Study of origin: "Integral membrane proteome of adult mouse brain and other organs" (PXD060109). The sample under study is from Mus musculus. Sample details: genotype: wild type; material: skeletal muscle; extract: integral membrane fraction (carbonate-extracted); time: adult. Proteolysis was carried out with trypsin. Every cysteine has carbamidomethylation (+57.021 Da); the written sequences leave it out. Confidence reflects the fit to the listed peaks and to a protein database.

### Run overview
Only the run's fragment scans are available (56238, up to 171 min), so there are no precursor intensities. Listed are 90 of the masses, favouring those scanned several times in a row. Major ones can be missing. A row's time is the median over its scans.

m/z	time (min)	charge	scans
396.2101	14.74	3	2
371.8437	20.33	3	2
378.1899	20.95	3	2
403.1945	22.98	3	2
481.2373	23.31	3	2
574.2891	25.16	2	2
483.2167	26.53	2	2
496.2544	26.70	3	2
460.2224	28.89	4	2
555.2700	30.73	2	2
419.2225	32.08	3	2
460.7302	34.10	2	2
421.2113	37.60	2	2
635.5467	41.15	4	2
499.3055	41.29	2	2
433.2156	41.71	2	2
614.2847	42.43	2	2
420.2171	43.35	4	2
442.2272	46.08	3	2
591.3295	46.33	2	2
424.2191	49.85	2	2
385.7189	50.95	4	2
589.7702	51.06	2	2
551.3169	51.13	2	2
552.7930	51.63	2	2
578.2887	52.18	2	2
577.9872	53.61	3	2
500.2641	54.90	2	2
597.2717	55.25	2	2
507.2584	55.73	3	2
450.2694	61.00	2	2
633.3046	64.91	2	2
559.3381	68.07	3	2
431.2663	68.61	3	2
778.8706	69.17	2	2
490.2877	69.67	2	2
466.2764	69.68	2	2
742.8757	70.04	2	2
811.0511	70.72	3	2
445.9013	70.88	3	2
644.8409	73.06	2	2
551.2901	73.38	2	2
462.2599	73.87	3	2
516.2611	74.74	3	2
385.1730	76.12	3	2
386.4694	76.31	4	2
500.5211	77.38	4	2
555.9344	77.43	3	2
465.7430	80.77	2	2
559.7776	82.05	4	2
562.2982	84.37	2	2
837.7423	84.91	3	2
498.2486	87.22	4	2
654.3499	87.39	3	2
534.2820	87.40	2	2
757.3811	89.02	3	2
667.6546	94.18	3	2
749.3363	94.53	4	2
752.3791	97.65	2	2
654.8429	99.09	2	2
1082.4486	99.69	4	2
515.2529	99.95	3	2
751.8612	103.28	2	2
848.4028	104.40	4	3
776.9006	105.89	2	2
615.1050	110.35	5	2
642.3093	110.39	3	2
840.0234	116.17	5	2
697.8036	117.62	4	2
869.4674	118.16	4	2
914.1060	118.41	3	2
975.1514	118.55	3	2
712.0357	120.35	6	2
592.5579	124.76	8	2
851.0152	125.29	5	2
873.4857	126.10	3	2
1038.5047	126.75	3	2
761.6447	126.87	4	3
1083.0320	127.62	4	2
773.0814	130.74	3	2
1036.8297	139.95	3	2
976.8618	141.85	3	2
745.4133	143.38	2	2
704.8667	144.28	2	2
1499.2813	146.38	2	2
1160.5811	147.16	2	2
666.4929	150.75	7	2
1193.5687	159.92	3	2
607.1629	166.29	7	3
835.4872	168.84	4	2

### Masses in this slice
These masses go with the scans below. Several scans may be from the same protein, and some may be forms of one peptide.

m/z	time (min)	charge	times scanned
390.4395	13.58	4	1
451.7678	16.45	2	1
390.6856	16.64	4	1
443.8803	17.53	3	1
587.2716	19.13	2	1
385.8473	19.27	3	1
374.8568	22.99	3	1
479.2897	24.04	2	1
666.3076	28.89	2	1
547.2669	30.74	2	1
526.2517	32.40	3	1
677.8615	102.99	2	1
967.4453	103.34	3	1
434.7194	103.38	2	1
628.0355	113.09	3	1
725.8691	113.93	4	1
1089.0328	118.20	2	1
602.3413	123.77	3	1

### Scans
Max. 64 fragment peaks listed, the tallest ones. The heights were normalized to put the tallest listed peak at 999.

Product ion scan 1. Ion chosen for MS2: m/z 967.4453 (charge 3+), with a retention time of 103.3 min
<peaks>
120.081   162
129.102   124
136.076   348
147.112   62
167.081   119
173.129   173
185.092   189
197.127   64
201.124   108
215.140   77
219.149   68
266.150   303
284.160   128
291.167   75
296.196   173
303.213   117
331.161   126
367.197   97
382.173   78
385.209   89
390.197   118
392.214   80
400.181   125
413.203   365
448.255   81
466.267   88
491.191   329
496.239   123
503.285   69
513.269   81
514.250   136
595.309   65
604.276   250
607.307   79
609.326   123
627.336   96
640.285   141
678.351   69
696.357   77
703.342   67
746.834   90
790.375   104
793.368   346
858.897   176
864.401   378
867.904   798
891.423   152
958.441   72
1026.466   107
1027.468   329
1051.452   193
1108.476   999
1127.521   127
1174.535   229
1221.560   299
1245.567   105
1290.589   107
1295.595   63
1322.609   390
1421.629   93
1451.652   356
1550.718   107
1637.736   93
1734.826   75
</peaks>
Peak identities: no ion series assigned
Top hit: unassigned

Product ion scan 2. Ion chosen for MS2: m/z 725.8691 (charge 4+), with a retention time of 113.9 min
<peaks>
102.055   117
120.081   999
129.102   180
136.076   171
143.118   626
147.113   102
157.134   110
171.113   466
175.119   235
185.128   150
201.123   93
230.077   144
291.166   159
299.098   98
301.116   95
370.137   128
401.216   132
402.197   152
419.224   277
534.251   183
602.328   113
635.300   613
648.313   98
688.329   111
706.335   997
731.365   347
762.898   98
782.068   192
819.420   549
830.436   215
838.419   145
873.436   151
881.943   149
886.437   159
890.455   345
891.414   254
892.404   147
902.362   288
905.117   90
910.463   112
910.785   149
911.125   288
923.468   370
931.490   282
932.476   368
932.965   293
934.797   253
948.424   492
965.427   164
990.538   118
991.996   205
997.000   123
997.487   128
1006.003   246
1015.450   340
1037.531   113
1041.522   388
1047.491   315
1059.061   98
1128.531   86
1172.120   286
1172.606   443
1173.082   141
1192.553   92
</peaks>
Peak identities:
102.055  imm. E
120.081  imm. F
129.102  y1-H2O
143.118  a2
147.113  y1
157.134  internal-AL-CO
171.113  b2
185.128  internal-AL
201.123  internal-LS
230.077  internal-ND
291.166  y3
301.116  internal-AND
401.216  y4-H2O
402.197  y4-NH3
419.224  y4
534.251  y5
635.300  y6
688.329  y7-H2O
706.335  y7
819.420  y8
873.436  y9-NH3
881.943  b17^2
890.455  y9
910.785  y26^3
911.125  y26^3 isotope
923.468  b18-H2O^2
932.476  b18^2
990.538  y19^2
997.000  b19-H2O^2
997.487  b19-NH3^2
1006.003  b19^2
1037.531  y10
1041.522  b20^2
1059.061  y20^2
Top hit: VANDSAPEHALRPGFLSTFALATDQGSK
ID confidence: very strong

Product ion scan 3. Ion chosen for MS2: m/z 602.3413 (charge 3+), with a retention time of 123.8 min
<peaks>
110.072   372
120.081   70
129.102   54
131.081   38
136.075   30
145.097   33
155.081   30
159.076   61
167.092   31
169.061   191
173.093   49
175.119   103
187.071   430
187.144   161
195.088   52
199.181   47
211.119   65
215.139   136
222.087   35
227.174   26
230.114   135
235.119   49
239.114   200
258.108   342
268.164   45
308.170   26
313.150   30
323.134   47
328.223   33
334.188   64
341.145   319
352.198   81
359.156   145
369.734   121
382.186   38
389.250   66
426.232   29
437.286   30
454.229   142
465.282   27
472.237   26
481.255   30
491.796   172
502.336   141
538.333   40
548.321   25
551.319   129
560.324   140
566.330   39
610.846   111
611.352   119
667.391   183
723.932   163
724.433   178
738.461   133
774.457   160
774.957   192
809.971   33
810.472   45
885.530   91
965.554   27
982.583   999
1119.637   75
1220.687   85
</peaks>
Peak identities:
110.072  imm. H
120.081  imm. F
145.097  internal-AT-CO
155.081  internal-AT-H2O
159.076  a2
169.061  b2-H2O
173.093  internal-AT
175.119  y1
187.071  b2
187.144  internal-TL-CO
199.181  internal-LI-CO
211.119  internal-TH-CO
215.139  internal-TL
227.174  internal-LI
230.114  a3
235.119  internal-HP
239.114  internal-TH
258.108  b3
328.223  internal-TLI
334.188  internal-ITH-H2O
341.145  b4-H2O
352.198  internal-ITH
359.156  b4
369.734  y6^2
382.186  internal-HPF
389.250  y3
454.229  b5-H2O
465.282  internal-LITH
472.237  b5
481.255  internal-PFHV
491.796  y8^2
502.336  y4
551.319  y9-H2O^2
560.324  y9^2
610.846  y10^2
611.352  y10^2 isotope
667.391  y11^2
723.932  y12^2
724.433  y12^2 isotope
738.461  y6
774.457  y13^2
774.957  y13^2 isotope
809.971  y14^2
810.472  y14^2 isotope
885.530  y7
965.554  y8-NH3
982.583  y8
1119.637  y9
1220.687  y10
Top hit: (fo)-SAATLITHPFHVITLR
ID confidence: strong

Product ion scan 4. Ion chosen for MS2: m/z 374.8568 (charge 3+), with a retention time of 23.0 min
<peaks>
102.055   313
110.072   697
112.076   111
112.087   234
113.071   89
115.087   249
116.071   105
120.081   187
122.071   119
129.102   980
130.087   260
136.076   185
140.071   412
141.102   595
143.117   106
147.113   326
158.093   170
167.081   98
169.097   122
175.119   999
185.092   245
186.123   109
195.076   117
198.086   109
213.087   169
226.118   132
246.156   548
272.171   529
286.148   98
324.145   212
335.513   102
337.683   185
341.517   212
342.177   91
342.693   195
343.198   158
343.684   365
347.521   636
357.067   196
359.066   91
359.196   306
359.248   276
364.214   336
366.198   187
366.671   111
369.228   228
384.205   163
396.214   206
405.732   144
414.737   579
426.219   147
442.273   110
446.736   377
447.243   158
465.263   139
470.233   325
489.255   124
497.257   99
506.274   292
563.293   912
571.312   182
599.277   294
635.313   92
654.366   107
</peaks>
Peak identities:
102.055  a1
112.087  imm. R-NH3
158.093  y1-NH3
175.119  y1
213.087  b2-H2O
246.156  y2
364.214  y6-CH4SO^2
396.214  y6^2
414.737  y7-CH4SO^2
442.273  y4-CH4SO
446.736  y7^2
465.263  y8-CH4SO^2
470.233  b4-H2O
489.255  y4-NH3
497.257  y8^2
506.274  y4
599.277  b5-H2O
635.313  y5
Top hit: ETTREM(ox)IAR
ID confidence: very strong

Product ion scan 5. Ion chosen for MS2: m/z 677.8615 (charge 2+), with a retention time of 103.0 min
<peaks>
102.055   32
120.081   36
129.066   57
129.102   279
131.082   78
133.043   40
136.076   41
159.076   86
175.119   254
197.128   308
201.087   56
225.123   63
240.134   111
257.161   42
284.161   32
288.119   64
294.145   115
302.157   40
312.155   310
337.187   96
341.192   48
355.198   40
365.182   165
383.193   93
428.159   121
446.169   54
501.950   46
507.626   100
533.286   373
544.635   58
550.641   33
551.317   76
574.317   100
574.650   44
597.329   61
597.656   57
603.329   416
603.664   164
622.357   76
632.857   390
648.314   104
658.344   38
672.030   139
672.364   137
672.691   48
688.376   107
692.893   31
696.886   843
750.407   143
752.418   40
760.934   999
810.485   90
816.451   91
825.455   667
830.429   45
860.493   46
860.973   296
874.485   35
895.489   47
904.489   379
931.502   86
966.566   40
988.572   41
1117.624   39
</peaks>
Peak identities:
129.102  y1-H2O
133.043  imm. C(cam)
341.192  y3
428.159  b4-H2O
446.169  b4
622.357  y6-H2O
810.485  y8
966.566  y10
Top hit: (fo)-LCSGVLGTVVHGK
ID confidence: very weak

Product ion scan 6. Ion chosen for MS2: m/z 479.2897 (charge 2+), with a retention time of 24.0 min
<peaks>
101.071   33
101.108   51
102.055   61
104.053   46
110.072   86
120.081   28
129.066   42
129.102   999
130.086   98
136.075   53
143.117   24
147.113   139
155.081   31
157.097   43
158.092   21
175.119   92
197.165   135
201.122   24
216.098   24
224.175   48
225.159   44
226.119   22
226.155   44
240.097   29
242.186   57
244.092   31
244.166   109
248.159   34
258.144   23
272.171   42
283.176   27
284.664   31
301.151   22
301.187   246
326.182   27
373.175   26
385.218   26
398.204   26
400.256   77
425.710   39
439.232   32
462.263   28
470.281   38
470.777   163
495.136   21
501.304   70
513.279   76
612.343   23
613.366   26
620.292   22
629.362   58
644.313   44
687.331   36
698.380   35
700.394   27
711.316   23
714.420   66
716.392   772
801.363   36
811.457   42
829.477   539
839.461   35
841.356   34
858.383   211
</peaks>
Peak identities:
101.071  imm. Q
101.108  a1
129.102  y1-H2O
130.086  y1-NH3
147.113  y1
155.081  internal-GP
157.097  internal-VG
201.122  internal-LS
216.098  internal-SQ
224.175  b2-H2O
225.159  b2-NH3
226.155  y2-H2O
242.186  b2
244.166  y2
258.144  internal-TVG
283.176  y3-H2O
301.187  y3
400.256  y4
470.281  precursor-H2O^2
470.777  precursor-NH3^2
501.304  y5
629.362  y6
698.380  y7-H2O
714.420  b7
716.392  y7
829.477  y8
Top hit: KLSQTVGPK
ID confidence: very strong

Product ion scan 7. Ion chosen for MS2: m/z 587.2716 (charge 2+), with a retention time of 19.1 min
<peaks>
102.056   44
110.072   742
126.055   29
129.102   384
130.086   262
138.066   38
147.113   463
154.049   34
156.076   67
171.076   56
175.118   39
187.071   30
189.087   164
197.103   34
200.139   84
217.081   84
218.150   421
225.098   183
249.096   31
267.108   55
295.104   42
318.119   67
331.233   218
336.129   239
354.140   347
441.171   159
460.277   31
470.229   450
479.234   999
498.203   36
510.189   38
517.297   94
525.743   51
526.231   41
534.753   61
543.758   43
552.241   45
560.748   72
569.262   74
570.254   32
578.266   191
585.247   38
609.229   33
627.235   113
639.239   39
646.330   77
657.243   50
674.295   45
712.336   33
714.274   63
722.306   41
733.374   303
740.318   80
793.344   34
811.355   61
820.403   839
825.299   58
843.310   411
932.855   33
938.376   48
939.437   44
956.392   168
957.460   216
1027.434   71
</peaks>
Peak identities:
102.056  imm. E
110.072  imm. H
129.102  y1-H2O
130.086  y1-NH3
147.113  y1
187.071  internal-EG
189.087  a2
197.103  internal-HS-CO
200.139  y2-H2O
217.081  b2
218.150  y2
225.098  internal-HS
249.096  internal-EH-H2O
267.108  internal-EH
331.233  y3
336.129  b3-H2O
354.140  b3
441.171  b4
460.277  y4
470.229  y9-H2O^2
479.234  y9^2
510.189  b5-H2O
517.297  y5
534.753  y10-H2O^2
543.758  y10^2
578.266  precursor-H2O^2
639.239  b6-H2O
657.243  b6
714.274  b7
733.374  y7
820.403  y8
825.299  b8-H2O
843.310  b8
938.376  b9-H2O
956.392  b9
957.460  y9
1027.434  b10
Top hit: SEHSSEGELAK
ID confidence: very strong

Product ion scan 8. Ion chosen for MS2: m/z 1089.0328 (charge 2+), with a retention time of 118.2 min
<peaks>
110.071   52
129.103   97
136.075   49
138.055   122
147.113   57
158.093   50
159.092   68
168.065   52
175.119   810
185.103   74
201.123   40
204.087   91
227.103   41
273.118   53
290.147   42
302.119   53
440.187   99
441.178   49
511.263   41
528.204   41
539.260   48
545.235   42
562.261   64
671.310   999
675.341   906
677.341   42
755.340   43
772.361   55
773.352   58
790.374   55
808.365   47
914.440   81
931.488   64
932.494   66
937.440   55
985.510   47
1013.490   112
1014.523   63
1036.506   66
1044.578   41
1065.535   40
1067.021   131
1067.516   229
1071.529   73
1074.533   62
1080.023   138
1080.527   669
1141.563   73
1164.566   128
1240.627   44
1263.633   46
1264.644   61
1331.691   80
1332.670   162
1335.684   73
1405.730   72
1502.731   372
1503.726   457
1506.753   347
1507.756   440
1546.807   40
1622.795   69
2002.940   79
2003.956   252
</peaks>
Peak identities: no ion series assigned
Top hit: no peptide assigned

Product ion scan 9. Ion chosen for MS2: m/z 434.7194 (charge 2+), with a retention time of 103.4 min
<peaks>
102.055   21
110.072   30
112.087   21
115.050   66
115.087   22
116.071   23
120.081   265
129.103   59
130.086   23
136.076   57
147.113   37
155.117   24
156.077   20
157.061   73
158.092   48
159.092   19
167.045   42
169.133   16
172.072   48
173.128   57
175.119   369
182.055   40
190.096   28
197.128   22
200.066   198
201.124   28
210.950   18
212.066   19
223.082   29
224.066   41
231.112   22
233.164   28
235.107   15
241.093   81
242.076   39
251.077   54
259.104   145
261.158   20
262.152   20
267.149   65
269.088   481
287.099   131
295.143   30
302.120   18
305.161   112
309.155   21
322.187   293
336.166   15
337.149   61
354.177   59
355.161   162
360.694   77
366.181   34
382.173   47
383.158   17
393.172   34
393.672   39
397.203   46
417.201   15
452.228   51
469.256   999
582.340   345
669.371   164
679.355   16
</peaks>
Peak identities:
112.087  imm. R-NH3
120.081  imm. F
158.092  y1-NH3
172.072  a2
173.128  internal-SL-CO
175.119  y1
182.055  b2-H2O
200.066  b2
201.124  internal-SL
233.164  internal-LF-CO
259.104  a3
261.158  internal-LF
267.149  internal-FF-CO
269.088  b3-H2O
287.099  b3
295.143  internal-FF
305.161  y2-NH3
322.187  y2
382.173  b4-H2O
383.158  b4-NH3
452.228  y3-NH3
469.256  y3
582.340  y4
669.371  y5
Top hit: (fo)-GNSLFFR
ID confidence: strong

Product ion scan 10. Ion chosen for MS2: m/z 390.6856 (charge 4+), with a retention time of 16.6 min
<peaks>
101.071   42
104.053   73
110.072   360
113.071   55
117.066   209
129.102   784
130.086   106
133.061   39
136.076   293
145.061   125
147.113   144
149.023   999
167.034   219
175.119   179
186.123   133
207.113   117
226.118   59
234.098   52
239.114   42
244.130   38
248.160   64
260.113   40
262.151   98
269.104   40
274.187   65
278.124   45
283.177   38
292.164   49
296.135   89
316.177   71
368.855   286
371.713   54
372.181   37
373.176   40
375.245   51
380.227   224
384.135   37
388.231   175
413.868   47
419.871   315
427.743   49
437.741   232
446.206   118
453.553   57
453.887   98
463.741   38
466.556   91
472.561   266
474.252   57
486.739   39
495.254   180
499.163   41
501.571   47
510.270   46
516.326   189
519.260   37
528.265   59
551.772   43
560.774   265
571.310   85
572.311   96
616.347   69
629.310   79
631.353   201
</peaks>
Peak identities:
104.053  imm. M
110.072  imm. H
117.066  a2
145.061  b2
175.119  y1
239.114  internal-TH
244.130  internal-DK
269.104  internal-HM
274.187  y2
278.124  internal-GTH-H2O
292.164  y7^3
296.135  internal-GTH
316.177  y5^2
371.713  y6-NH3^2
380.227  y6^2
384.135  internal-HMN(deam)
388.231  y3
419.871  y10^3
437.741  y7^2
453.553  y11^3
472.561  y12^3
486.739  y8-NH3^2
495.254  y8^2
499.163  internal-HMN(deam)D
501.571  y13^3
516.326  y4
551.772  y9-H2O^2
560.774  y9^2
629.310  y10^2
631.353  y5
Top hit: GSGTHMN(deam)DKDKNVR
ID confidence: very strong

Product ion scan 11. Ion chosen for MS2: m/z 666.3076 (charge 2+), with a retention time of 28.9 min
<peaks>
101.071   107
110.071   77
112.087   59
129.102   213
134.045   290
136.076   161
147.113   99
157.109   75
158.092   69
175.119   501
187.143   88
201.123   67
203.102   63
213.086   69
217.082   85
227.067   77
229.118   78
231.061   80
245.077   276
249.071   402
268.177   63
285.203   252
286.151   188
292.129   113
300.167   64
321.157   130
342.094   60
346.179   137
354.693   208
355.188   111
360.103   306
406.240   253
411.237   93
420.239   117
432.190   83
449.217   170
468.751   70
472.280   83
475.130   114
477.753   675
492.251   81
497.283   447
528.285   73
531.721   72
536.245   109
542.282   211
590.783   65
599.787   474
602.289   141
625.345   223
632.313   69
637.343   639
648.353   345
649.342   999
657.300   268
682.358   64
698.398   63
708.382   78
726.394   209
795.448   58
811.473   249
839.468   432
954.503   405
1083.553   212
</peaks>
Peak identities:
101.071  imm. Q
112.087  imm. R-NH3
134.045  y1
201.123  internal-LD-CO
213.086  internal-PD
217.082  internal-DE-CO
227.067  internal-DE-H2O
229.118  internal-LD
231.061  y2-H2O
245.077  internal-DE
249.071  y2
268.177  b2-NH3
285.203  b2
354.693  b6-H2O^2
355.188  b6-NH3^2
360.103  y3-H2O
411.237  b7-H2O^2
420.239  b7^2
468.751  b8-H2O^2
475.130  y4-H2O
477.753  b8^2
497.283  b4
542.282  b9^2
590.783  b10-H2O^2
599.787  b10^2
625.345  b5
657.300  precursor-H2O^2
698.398  a6
708.382  b6-H2O
726.394  b6
811.473  a7
839.468  b7
954.503  b8
1083.553  b9
Top hit: RKPDQTLDEDD
ID confidence: very strong

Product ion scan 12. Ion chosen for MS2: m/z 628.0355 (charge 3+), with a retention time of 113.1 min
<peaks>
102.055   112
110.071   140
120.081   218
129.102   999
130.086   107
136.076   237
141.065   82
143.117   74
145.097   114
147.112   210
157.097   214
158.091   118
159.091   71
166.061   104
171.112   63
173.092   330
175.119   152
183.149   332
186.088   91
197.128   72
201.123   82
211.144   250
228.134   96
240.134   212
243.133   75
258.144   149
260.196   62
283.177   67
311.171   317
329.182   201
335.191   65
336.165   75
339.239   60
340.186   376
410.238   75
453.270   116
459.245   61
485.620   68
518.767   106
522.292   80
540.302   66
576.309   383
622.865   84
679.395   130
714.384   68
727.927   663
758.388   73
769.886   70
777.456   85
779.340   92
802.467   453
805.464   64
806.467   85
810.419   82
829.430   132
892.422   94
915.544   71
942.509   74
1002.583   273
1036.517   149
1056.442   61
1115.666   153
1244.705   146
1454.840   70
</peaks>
Peak identities:
102.055  imm. E
129.102  a2
130.086  y1-NH3
143.117  internal-AV-CO
145.097  internal-TA-CO
147.112  y1
157.097  b2
171.112  internal-AV
173.092  internal-TA
183.149  internal-PL-CO
197.128  internal-VP
201.123  internal-VT
211.144  internal-PL
240.134  b3-H2O
243.133  internal-LE
258.144  b3
311.171  b4-H2O
329.182  b4
335.191  y3
339.239  internal-PLK
340.186  internal-PLE
410.238  b5-H2O
453.270  internal-PLEI
540.302  internal-PLEIS
622.865  y11^2
679.395  y12^2
727.927  y13^2
777.456  y14^2
802.467  y7
915.544  y8
1002.583  y9
1115.666  y10
1244.705  y11
1454.840  y13
Top hit: GVTAVPLEISLPLKETSK
ID confidence: very strong

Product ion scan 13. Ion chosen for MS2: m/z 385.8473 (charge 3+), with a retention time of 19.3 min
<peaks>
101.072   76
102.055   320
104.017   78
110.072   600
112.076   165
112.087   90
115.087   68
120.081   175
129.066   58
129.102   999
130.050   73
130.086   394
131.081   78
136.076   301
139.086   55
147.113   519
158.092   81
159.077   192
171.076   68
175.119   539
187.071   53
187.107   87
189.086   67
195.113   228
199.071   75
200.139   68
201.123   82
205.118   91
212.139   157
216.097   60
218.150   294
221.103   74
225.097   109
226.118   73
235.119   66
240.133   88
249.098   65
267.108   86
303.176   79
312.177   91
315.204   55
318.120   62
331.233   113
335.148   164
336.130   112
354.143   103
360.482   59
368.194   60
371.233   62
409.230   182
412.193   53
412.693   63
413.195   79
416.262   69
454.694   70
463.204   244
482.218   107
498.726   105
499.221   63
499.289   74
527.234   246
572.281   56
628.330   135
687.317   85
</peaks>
Peak identities:
102.055  imm. E
110.072  imm. H
129.102  y1-H2O
130.086  y1-NH3
147.113  y1
189.086  a2
199.071  b2-H2O
200.139  y2-H2O
201.123  y2-NH3
218.150  y2
331.233  y3
336.130  b3-H2O
354.143  b3
499.289  y5
628.330  y6
Top hit: SEHSSEGE(-h2o)LAK
ID confidence: weak
Other candidates: S(-h2o)EHSSEGELAK (very weak); SE(-h2o)HSSEGELAK (very weak); SEHSSE(-h2o)GELAK (very weak)
Same sequence; the site is what is uncertain.

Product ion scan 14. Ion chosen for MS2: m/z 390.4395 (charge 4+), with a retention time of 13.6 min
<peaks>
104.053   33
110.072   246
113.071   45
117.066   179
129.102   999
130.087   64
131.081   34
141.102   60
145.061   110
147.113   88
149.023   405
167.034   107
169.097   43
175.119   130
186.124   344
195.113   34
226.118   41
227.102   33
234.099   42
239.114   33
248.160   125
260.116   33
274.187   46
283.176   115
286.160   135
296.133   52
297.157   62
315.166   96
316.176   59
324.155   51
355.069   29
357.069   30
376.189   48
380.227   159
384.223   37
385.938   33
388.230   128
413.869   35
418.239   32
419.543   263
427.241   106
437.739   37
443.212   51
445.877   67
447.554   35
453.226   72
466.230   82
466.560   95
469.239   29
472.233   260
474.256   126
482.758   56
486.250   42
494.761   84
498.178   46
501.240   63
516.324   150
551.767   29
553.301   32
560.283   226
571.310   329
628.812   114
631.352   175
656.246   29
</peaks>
Against scan 10, the neutral mass is about 0.98 Da lighter. The peaks in common include that scan's y1, y2, y3, y4, y5, y5^2, y6^2 and y7^2. Moved by the same mass, divided by the ion's charge: that scan's y8^2 to 494.761, y9^2 to 560.283, y10^2 to 628.812, y10^3 to 419.543, y11^3 to 453.226.
Peak identities:
104.053  imm. M
110.072  imm. H
117.066  a2
145.061  b2
175.119  y1
274.187  y2
296.133  internal-GTH
316.176  y5^2
380.227  y6^2
385.938  precursor-H2O^4
388.230  y3
419.543  y10^3
437.739  y7^2
453.226  y11^3
472.233  y12^3
486.250  y8-NH3^2
494.761  y8^2
498.178  internal-HMND
501.240  y13^3
516.324  y4
551.767  y9-NH3^2
560.283  y9^2
628.812  y10^2
631.352  y5
Top hit: GSGTHMNDKDKNVR
ID confidence: very strong
Probably co-isolated: GKEPGKPPETK [z=3] - y1 147.113, b2 186.124, y2 248.160, b3 315.166, b5 469.239, y4 474.256, y5 571.310

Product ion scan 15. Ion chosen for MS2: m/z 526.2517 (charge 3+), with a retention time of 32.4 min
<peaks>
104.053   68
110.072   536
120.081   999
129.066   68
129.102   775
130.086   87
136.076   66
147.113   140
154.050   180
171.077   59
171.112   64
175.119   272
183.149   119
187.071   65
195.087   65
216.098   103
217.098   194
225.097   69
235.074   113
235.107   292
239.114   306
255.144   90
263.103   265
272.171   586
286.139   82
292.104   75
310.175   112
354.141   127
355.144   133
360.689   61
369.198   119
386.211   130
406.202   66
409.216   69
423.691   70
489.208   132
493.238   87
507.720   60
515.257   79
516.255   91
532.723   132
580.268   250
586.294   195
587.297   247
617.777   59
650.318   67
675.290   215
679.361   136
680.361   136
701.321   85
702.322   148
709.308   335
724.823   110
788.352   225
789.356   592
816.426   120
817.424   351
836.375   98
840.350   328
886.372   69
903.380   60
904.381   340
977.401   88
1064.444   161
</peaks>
Peak identities:
104.053  imm. M
110.072  imm. H
175.119  y1
286.139  internal-VDA
360.689  b7-NH3^2
369.198  b7^2
406.202  y4
489.208  y9^2
493.238  y5
532.723  y10^2
580.268  y6
617.777  y12^2
675.290  y13^2
709.308  y7
724.823  y14^2
840.350  y8
977.401  y9
1064.444  y10
Top hit: KVDAVSHMESSGSSR
ID confidence: very strong
Probably co-isolated: FDSDAENPR [z=2] - b2 263.103, y2 272.171, y3 386.211, y4 515.257, y5 586.294, y6 701.321, y7 788.352, y8 903.380

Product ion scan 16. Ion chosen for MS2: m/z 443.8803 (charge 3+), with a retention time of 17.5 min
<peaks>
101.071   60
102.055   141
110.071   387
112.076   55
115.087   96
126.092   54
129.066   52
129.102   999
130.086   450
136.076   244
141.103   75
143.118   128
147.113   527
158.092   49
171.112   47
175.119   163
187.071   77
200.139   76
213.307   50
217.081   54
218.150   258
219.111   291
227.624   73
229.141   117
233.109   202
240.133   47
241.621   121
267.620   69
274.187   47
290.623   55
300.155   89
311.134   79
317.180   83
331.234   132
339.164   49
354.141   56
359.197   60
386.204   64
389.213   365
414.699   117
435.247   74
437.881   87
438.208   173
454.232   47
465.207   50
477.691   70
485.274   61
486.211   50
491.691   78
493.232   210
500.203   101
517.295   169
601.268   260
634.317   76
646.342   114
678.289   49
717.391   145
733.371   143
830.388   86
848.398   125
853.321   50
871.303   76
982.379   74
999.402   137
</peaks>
Against scan 7, this peptide measures about 156.09 Da heavier. Shared peaks include that scan's y1, y2, y3, y5 and y7. Moved by the same mass: scan 7's b8 to 999.402 (b9 here).
Peak identities:
102.055  imm. E
110.071  imm. H
129.102  y1-H2O
130.086  y1-NH3
147.113  y1
187.071  internal-EG
200.139  y2-H2O
217.081  internal-SE
218.150  y2
233.109  b4-NH3^2
241.621  b4^2
290.623  b5-NH3^2
300.155  internal-GEL
317.180  a3
331.234  y3
354.141  internal-SEH
437.881  precursor-H2O^3
438.208  precursor-NH3^3
465.207  b4-NH3
491.691  b9-NH3^2
493.232  y9^2
500.203  b9^2
517.295  y5
601.268  y11^2
646.342  y6
733.371  y7
830.388  y8-H2O
848.398  y8
982.379  b9-NH3
999.402  b9
Top hit: KSEHS(fo)SEGELAK
ID confidence: strong
Other candidates: KSEHSS(fo)EGELAK (very weak)
Same sequence; the site is what is uncertain.

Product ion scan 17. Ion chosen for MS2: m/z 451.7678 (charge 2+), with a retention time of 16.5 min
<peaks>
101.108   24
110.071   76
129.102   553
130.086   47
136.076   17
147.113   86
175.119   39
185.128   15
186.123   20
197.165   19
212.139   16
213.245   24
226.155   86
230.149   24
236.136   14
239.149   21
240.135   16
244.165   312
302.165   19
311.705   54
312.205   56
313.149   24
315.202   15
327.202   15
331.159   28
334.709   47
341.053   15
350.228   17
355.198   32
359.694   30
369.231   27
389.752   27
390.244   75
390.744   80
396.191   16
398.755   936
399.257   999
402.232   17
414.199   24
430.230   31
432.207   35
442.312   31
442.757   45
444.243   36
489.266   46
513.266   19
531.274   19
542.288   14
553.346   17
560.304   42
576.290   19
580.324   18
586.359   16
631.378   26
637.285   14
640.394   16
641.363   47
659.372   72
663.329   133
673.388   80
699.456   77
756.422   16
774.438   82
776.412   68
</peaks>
Peak identities:
101.108  a1
129.102  y1-H2O
130.086  y1-NH3
147.113  y1
212.139  b2-H2O
226.155  y2-H2O
230.149  b2
236.136  b5-H2O^2
244.165  y2
442.757  precursor-H2O^2
489.266  b5
542.288  b6-H2O
560.304  b6
586.359  y6
631.378  a7
641.363  b7-H2O
659.372  b7
673.388  y7
756.422  b8
774.438  y8
Top hit: KTSATAVPK
ID confidence: very strong

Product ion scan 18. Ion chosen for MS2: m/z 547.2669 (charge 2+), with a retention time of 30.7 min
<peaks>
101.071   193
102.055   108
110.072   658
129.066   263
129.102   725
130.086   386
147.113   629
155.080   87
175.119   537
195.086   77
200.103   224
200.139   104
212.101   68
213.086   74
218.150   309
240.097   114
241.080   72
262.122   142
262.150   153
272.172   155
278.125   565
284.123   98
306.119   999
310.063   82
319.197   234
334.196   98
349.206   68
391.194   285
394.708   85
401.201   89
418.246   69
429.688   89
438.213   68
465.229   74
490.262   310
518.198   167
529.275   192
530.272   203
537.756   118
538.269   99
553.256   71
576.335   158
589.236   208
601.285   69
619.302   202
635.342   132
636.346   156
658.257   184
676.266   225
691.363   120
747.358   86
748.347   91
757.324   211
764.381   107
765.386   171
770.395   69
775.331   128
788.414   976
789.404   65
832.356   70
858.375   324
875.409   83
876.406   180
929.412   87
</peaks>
Peak identities:
101.071  imm. Q
110.072  imm. H
129.102  y1-H2O
130.086  y1-NH3
147.113  y1
195.086  internal-GH
200.139  y2-H2O
213.086  internal-PD
218.150  y2
278.125  a3
284.123  internal-PDA
306.119  b3
319.197  y3
394.708  y8^2
429.688  b9-H2O^2
518.198  b5
576.335  y6
589.236  b6
658.257  b7-H2O
676.266  b7
691.363  y7
757.324  b8-H2O
775.331  b8
788.414  y8
858.375  b9-H2O
929.412  b10-H2O
Top hit: (pyro)-QGHPDASVTAK
ID confidence: very strong

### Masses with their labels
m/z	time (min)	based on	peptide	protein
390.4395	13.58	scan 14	GSGTHMNDKDKNVR	Bsg
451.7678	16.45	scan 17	KTSATAVPK	Naca
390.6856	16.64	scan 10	GSGTHMN(deam)DKDKNVR	Bsg
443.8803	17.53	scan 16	KSEHS(fo)SEGELAK (site uncertain)	Bsg
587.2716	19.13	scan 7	SEHSSEGELAK	Bsg
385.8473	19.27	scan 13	SEHSSEGE(-h2o)LAK (only a guess)	Bsg, if the peptide is right
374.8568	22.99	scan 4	ETTREM(ox)IAR	Mtch2
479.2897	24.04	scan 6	KLSQTVGPK	Naca
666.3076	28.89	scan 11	RKPDQTLDEDD	Bsg
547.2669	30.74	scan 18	(pyro)-QGHPDASVTAK	Naca
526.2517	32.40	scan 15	KVDAVSHMESSGSSR	Naca
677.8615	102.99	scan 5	(fo)-LCSGVLGTVVHGK (only a guess)	Mtch2, if the peptide is right
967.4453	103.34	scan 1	no label	-
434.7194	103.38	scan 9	(fo)-GNSLFFR	Mtch2
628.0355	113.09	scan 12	GVTAVPLEISLPLKETSK	Naca
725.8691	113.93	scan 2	VANDSAPEHALRPGFLSTFALATDQGSK	Lamtor3
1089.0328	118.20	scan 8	no label	-
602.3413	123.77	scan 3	(fo)-SAATLITHPFHVITLR	Mtch2

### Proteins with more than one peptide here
- Scans 3, 4 and 9: 3 peptides of Mitochondrial carrier homolog 2 (Mtch2, Q791V5). These scans cover residues 123-147 and 281-287 of its 303 residues. Scan 5 may belong here too.
- Scans 6, 12, 15, 17 and 18: 5 peptides of Nascent polypeptide-associated complex subunit alpha, muscle-specific form (Naca, P70670). These scans cover residues 665-690, 825-833, 1046-1063 and 1435-1443 of its 2187 residues.
- Scans 7, 10, 11, 14 and 16: 4 peptides of Basigin (Bsg, P18572). These scans cover residues 228-239, 353-363 and 371-384 of its 389 residues. Scan 13 may belong here too.